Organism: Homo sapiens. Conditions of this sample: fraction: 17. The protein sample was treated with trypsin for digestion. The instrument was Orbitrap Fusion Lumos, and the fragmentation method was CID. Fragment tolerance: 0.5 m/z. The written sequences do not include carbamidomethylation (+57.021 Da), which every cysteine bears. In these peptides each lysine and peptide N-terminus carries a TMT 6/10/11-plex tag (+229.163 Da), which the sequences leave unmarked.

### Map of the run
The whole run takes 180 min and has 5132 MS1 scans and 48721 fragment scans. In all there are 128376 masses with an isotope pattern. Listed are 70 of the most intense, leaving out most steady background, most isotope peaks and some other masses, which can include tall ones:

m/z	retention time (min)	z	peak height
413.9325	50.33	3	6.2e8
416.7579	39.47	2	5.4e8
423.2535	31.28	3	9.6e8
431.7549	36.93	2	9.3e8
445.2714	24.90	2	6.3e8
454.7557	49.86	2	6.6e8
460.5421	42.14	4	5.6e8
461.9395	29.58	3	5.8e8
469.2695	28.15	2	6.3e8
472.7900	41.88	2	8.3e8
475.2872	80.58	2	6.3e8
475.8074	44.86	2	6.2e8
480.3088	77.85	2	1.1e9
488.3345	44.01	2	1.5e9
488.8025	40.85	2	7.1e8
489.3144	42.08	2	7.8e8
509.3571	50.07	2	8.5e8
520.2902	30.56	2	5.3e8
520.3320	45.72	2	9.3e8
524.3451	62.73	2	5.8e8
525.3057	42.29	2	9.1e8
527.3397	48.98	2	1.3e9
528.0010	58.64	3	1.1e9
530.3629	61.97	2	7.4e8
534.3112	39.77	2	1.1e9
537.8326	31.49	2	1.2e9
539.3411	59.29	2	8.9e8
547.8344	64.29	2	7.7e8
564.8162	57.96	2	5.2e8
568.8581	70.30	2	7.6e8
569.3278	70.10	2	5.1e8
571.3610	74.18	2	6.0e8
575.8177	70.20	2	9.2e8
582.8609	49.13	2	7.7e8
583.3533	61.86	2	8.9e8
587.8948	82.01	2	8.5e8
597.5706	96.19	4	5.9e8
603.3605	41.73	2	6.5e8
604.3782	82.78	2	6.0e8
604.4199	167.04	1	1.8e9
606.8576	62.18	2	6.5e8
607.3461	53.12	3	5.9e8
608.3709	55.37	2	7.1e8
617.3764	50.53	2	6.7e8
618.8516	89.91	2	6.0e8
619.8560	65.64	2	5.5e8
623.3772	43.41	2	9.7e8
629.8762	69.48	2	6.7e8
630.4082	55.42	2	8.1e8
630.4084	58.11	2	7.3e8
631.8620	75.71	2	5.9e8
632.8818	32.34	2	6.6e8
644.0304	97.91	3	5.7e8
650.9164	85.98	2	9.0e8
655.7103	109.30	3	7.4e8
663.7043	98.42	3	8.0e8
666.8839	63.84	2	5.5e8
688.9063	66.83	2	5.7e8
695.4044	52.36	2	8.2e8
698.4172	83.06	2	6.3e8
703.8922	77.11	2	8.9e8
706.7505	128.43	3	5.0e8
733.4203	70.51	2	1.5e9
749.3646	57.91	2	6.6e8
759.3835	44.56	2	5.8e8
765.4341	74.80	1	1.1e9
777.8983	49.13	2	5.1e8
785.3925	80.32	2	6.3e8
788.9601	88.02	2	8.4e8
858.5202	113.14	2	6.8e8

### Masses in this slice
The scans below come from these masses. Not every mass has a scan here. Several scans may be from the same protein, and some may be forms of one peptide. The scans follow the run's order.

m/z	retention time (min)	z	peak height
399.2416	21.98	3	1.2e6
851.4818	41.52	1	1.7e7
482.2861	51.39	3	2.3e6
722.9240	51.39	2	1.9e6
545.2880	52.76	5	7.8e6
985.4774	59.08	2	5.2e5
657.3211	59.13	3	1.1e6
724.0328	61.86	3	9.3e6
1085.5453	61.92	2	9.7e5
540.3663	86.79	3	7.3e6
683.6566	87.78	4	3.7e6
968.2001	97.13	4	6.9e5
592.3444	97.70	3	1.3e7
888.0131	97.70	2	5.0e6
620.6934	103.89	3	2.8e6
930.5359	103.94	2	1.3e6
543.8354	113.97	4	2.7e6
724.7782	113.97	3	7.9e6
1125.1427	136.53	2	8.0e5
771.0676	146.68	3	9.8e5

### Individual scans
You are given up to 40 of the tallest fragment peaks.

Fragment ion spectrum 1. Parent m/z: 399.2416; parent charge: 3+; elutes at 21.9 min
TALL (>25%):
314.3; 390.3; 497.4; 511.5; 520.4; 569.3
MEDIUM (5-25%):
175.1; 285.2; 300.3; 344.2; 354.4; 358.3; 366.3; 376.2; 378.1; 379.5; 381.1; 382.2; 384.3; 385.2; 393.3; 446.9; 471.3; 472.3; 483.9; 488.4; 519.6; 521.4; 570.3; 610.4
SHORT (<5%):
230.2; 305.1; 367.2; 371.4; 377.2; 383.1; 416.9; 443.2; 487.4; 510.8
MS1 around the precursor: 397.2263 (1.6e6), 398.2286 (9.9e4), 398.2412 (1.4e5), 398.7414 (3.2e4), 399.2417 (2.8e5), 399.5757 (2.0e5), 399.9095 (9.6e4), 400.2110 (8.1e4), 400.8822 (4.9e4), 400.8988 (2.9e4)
ID: AGLRPAPER (near certain, 99%)
Assignments:
175.1  y1
285.2  y5^2
314.3  b4^2
358.3  b2
384.3  y3-NH3
385.2  y3-NH3+i
393.3  parent-H2O^3
446.9  b7^2
471.3  b3
511.5  b8^2
569.3  y5
570.3  y5+i

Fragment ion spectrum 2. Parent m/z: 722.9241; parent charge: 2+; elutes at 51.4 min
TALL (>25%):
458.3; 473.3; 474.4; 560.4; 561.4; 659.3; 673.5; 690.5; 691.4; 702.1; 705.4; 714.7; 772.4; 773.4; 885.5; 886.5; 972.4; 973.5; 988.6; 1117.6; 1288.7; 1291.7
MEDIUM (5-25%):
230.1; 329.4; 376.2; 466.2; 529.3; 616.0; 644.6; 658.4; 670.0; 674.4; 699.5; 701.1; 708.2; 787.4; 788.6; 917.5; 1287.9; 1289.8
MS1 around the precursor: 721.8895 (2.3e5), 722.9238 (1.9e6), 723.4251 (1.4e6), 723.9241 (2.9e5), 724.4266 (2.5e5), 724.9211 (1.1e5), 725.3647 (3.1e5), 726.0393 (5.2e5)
ID: VEAENISPK (near certain, 99%)
Assignments:
329.4  b1
376.2  y1
458.3  b2
473.3  y2
529.3  b3
560.4  y3
658.4  b4
673.5  y4
772.4  b5
787.4  y5
885.5  b6
972.4  b7

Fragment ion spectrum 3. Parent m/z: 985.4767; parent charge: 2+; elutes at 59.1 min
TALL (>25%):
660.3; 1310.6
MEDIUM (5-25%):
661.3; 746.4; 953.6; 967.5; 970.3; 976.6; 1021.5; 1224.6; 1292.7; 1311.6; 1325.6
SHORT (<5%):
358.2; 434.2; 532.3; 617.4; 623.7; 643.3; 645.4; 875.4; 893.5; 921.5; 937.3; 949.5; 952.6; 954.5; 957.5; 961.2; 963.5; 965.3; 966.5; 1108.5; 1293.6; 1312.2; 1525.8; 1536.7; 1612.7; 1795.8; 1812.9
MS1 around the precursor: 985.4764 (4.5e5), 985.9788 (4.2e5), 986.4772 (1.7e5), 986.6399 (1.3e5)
ID: QSSLTFQSSDPEQMR (near certain, 99%)
Assignments:
358.2  b1
434.2  y3
532.3  b3
617.4  a4
643.3  y5-NH3
645.4  b4
660.3  y5
661.3  y5+i
746.4  b5
875.4  b6-H2O
893.5  b6
949.5  y8
976.6  parent-H2O^2
1021.5  b7
1108.5  b8
1224.6  y10
1292.7  b10-H2O
1310.6  b10
1311.6  b10+i
1325.6  y11
1525.8  y13
1536.7  b12
1612.7  y14
1795.8  b14

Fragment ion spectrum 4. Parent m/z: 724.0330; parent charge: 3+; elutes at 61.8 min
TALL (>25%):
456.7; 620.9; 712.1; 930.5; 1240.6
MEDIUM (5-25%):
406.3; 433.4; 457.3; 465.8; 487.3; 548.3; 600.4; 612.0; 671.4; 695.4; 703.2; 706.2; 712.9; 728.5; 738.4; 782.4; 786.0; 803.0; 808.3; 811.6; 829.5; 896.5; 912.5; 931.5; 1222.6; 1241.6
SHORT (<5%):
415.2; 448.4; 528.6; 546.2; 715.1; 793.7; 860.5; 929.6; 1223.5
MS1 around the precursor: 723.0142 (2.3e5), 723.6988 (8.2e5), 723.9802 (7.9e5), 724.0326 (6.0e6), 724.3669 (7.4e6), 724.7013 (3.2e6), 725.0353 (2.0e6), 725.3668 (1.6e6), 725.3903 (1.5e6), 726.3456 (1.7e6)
ID: DAAIQTTPSCNSFDGK (near certain, 99%)
Assignments:
433.4  y2
465.8  b7^2
487.3  b3
548.3  y3
600.4  b4
612.0  y9-H2O^2
620.9  y9^2
671.4  y10^2
695.4  y4
728.5  b5
738.4  b12^2
782.4  y5
786.0  y12^2
803.0  b13-H2O^2
829.5  b6
860.5  b14-H2O^2
896.5  y6
912.5  b7-H2O
930.5  b7
931.5  b7+i
1222.6  y9-H2O
1223.5  y9-H2O+i
1240.6  y9
1241.6  y9+i

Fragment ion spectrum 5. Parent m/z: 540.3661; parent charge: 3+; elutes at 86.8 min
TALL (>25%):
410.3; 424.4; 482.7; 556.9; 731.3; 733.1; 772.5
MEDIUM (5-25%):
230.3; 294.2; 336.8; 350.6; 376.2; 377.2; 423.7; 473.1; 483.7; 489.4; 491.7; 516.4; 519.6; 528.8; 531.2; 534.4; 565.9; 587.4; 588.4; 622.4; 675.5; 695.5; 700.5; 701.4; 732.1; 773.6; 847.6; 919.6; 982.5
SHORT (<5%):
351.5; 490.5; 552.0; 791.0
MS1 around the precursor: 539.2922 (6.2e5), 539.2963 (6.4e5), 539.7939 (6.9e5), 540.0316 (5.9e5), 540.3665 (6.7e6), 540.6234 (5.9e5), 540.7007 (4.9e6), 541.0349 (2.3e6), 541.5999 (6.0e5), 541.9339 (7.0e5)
ID: KIFPSVIK (near certain, 99%)
Assignments:
294.2  b1^2
376.2  y1
424.4  b3^2
473.1  b4^2
489.4  y2
490.5  y2+i
516.4  b5^2
534.4  parent-H2O^3
556.9  b6-H2O^2
565.9  b6^2
587.4  b1
588.4  y3
622.4  b7^2
675.5  y4
700.5  b2
772.5  y5
773.6  y5+i
847.6  b3
919.6  y6

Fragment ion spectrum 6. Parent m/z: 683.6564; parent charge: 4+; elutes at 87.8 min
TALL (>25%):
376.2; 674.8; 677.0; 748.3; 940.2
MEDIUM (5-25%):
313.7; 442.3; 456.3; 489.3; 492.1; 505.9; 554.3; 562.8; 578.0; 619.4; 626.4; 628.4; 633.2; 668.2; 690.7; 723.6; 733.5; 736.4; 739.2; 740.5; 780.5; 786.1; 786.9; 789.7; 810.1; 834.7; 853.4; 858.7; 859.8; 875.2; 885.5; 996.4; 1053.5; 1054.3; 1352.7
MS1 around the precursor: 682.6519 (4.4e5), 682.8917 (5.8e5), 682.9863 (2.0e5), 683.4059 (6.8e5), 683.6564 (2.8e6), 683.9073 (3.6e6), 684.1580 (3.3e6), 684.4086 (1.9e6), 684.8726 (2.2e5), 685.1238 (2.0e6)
ID: NKPIVNIDPQTAELNHLK (near certain, 99%)
Assignments:
313.7  y3^2
376.2  y1
456.3  b4^2
489.3  y2
505.9  b5^2
562.8  b6^2
578.0  y8^2
619.4  b7^2
626.4  y3
677.0  b8^2
690.7  y10^2
740.5  y4
748.3  y11^2
780.5  b3-H2O or b10-H2O^2
786.1  b17^3
789.7  b10^2
853.4  y5
940.2  b13^2
996.4  b14^2
1053.5  y7 or b15^2
1352.7  b8

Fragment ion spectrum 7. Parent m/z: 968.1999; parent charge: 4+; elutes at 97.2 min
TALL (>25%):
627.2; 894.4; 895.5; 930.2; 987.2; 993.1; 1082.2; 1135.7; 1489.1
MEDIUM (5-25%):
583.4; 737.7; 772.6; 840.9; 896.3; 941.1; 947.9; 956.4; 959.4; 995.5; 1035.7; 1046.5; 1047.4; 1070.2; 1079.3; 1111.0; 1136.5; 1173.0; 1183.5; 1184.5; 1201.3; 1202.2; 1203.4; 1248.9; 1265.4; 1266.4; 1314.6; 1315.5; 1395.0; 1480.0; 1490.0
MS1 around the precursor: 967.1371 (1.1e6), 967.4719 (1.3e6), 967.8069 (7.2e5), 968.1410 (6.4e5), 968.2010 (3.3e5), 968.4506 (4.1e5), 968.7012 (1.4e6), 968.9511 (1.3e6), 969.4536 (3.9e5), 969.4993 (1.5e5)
ID: LMYDNTSEMPGKEDSIMEEESTPAVSDYSR (very likely, 90%)
Assignments:
627.2  y5
894.4  y8
895.5  y8+i
995.5  y9
1035.7  b14^2
1070.2  b15-H2O^2
1079.3  b15^2
1135.7  b16^2
1183.5  b8
1184.5  b8+i
1201.3  b17^2
1265.4  b18^2
1314.6  b9
1315.5  b9+i
1395.0  b20^2
1489.1  b22^2

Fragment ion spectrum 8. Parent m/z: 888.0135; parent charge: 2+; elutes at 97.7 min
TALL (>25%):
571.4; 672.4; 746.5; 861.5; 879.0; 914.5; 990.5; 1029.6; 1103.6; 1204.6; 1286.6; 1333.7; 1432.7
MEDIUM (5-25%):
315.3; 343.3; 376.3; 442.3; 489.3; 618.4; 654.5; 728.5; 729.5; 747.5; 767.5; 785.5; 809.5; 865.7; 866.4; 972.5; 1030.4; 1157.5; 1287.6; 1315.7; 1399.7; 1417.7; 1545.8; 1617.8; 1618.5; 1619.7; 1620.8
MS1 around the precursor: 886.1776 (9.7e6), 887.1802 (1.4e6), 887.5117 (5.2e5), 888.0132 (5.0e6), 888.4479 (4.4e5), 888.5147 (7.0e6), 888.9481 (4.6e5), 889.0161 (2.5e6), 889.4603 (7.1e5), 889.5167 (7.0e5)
ID: LVETLEDQELK (near certain, 99%)
Assignments:
315.3  a1
343.3  b1
376.3  y1
442.3  b2
489.3  y2
571.4  b3
618.4  y3
654.5  b4-H2O
672.4  b4
728.5  y4-H2O
729.5  y4-NH3
746.5  y4
747.5  y4+i
767.5  b5-H2O
785.5  b5
861.5  y5
879.0  parent-H2O^2
914.5  b6
972.5  y6-H2O
990.5  y6
1029.6  b7
1030.4  b7+i
1103.6  y7
1157.5  b8
1204.6  y8
1286.6  b9
1287.6  b9+i
1315.7  y9-H2O
1333.7  y9
1399.7  b10
1432.7  y10

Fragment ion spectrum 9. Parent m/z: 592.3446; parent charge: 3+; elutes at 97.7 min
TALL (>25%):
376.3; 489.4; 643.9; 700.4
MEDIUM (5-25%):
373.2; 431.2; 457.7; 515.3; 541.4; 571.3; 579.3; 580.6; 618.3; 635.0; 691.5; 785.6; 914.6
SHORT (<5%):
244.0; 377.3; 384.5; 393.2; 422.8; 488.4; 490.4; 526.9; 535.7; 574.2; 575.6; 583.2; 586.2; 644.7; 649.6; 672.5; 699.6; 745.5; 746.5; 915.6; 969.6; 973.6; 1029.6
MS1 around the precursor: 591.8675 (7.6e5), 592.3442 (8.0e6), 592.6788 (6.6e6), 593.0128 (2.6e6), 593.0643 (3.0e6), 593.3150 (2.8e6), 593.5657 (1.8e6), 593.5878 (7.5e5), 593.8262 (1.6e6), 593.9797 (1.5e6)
The same neutral mass as scan 8, at another charge and at about the same time. Shared peaks include scan 8's b3, b4, b5, b6, b7, y1, y2 and y3.
ID: LVETLEDQELK (near certain, 99%)
Assignments:
376.3  y1
377.3  y1+i
393.2  b5^2
431.2  y5^2
457.7  b6^2
489.4  y2
490.4  y2+i
515.3  b7^2
571.3  b3
579.3  b8^2
618.3  y3
635.0  b9-H2O^2
643.9  b9^2
672.5  b4
691.5  b10-H2O^2
700.4  b10^2
785.6  b5
914.6  b6
915.6  b6+i
973.6  y6-NH3
1029.6  b7

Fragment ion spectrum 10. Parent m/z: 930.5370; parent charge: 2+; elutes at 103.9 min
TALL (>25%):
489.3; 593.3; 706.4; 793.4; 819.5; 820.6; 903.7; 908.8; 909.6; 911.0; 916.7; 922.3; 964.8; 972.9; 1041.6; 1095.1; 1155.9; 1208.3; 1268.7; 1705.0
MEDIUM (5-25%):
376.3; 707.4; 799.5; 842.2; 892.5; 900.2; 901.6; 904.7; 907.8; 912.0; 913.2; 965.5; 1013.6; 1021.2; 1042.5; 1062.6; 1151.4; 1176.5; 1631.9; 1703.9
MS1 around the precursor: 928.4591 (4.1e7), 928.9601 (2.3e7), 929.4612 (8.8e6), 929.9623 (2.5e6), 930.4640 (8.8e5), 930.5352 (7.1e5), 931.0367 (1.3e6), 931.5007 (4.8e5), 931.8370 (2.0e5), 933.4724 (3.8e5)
ID: TSGPLNEILICGK (very likely, 90%)
Assignments:
376.3  y1
593.3  y3
706.4  y4
799.5  b6
819.5  y5
1013.6  a8
1041.6  b8
1042.5  b8+i

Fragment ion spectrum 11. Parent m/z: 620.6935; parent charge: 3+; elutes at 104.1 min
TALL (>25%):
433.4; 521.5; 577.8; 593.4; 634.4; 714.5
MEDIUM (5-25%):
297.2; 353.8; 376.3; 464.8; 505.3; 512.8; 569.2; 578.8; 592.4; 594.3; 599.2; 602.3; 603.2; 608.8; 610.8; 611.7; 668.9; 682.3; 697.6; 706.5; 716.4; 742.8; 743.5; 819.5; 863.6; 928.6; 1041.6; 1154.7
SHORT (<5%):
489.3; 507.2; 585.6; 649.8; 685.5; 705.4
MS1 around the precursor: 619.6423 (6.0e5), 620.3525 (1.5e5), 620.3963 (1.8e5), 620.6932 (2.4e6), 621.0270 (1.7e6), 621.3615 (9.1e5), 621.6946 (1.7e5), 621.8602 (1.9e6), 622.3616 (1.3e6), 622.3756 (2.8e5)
The same neutral mass as scan 10, at another charge and at about the same time. Shared peaks include scan 10's b8, y1, y3, y4 and y5.
ID: TSGPLNEILICGK (near certain, 99%)
Assignments:
297.2  y3^2
353.8  y4^2
376.3  y1
433.4  y2
464.8  b7^2
521.5  b8^2
577.8  b9^2
593.4  y3
594.3  y3+i
634.4  b10^2
685.5  b5
705.4  b11-H2O^2
706.5  y4
714.5  b11^2
819.5  y5
928.6  b7
1041.6  b8
1154.7  b9

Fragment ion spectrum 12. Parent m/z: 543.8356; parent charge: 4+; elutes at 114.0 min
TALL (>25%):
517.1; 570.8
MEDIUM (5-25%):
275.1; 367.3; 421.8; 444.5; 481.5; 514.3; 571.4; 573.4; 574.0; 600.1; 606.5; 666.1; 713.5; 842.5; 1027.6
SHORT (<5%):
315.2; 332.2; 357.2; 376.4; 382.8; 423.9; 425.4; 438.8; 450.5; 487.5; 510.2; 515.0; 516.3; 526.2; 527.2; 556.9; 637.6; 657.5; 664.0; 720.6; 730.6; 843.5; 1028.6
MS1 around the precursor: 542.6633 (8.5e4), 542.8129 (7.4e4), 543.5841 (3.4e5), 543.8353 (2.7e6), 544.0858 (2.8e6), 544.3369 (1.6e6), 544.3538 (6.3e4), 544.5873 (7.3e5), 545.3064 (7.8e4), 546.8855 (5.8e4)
ID: LQELEGQIADLKK (near certain, 99%)
Assignments:
367.3  y2^2
376.4  y1
423.9  y3^2
481.5  y4^2 or y9-H2O^3
514.3  b7^2
517.1  y5^2
570.8  b8^2
573.4  y6^2
606.5  b9^2
637.6  y7^2
664.0  b10^2
666.1  y8^2
713.5  b4
720.6  b11^2
730.6  y9^2
842.5  b5
843.5  b5+i
1027.6  b7
1028.6  b7+i

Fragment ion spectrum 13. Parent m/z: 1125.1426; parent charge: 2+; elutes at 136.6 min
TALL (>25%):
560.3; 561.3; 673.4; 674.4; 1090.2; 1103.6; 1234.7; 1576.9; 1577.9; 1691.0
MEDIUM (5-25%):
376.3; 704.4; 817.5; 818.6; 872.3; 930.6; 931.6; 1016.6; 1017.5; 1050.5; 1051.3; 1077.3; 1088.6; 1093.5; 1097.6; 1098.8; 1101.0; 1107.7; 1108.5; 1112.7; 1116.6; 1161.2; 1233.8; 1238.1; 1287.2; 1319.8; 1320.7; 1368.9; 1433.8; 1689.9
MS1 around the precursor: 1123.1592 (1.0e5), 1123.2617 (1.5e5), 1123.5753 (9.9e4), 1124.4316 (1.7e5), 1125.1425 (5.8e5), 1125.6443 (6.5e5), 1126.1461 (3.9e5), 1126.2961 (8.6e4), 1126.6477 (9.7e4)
ID: SQDIPFVSTDIINTLK (near certain, 99%)
Assignments:
376.3  y1
560.3  b3
561.3  b3+i
673.4  b4
704.4  y4
817.5  y5
930.6  y6
1016.6  b7
1103.6  b8
1233.8  y9
1319.8  b10
1576.9  y12
1689.9  y13

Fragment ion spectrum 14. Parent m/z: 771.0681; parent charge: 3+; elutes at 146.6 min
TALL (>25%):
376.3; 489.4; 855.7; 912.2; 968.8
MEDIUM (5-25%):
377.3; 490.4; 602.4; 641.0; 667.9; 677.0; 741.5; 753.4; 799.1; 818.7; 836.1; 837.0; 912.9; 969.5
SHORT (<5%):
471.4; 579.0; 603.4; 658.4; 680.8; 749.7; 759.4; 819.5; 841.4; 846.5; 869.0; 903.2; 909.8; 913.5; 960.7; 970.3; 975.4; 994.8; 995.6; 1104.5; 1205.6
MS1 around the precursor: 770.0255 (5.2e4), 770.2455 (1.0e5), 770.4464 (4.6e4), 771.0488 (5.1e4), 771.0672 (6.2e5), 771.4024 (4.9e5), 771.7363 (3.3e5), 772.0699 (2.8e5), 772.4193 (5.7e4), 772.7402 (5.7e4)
ID: NENCVEETFEDLLLK (very likely, 90%)
Assignments:
376.3  y1
377.3  y1+i
471.4  y2-H2O
489.4  y2
490.4  y2+i
602.4  y3
667.9  b9-H2O^2
677.0  b9^2
741.5  b10^2
799.1  b11^2
846.5  b5
855.7  b12^2
912.2  b13^2
968.8  b14^2
975.4  b6
1104.5  b7
1205.6  b8

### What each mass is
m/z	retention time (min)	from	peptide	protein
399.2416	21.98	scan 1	AGLRPAPER	CYP27C1
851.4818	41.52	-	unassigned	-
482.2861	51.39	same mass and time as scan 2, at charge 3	VEAENISPK	COBLL1
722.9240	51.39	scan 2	VEAENISPK	COBLL1
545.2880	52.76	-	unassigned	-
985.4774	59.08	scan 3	QSSLTFQSSDPEQMR	COBLL1
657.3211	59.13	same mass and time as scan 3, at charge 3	QSSLTFQSSDPEQMR	COBLL1
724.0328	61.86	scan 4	DAAIQTTPSCNSFDGK	COBLL1
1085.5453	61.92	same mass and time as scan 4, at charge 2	DAAIQTTPSCNSFDGK	COBLL1
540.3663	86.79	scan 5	KIFPSVIK	UBR1
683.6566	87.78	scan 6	NKPIVNIDPQTAELNHLK	KIF4A
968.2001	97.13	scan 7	LMYDNTSEMPGKEDSIMEEESTPAVSDYSR	UBR1
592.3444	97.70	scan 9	LVETLEDQELK	KIF4A (or a close relative)
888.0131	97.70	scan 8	LVETLEDQELK	KIF4A (or a close relative)
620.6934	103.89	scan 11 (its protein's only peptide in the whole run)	TSGPLNEILICGK	PHF19 (rests on one peptide)
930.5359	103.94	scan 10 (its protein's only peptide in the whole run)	TSGPLNEILICGK	PHF19 (rests on one peptide)
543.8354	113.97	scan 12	LQELEGQIADLKK	KIF4A (or a close relative)
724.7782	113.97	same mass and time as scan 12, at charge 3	LQELEGQIADLKK	KIF4A (or a close relative)
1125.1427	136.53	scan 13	SQDIPFVSTDIINTLK	COBLL1
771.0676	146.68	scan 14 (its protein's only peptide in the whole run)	NENCVEETFEDLLLK	ZFC3H1 (rests on one peptide)

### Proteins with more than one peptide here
- Scans 2, 3, 4 and 13: 4 peptides of Cordon-bleu protein-like 1 (COBLL1, Q53SF7). These scans cover residues 432-456, 601-616 and 1068-1082 of its 1128 residues.
- Scans 5 and 7: 2 peptides of E3 ubiquitin-protein ligase UBR1 (UBR1, Q8IWV7). These scans cover residues 192-199 and 1050-1079 of its 1749 residues.
- Scans 6, 8, 9 and 12: 3 peptides of Chromosome-associated kinesin KIF4A (KIF4A, O95239). These scans cover residues 338-355, 450-460 and 602-614 of its 1232 residues. 2 of the peptides could also come from a close relative.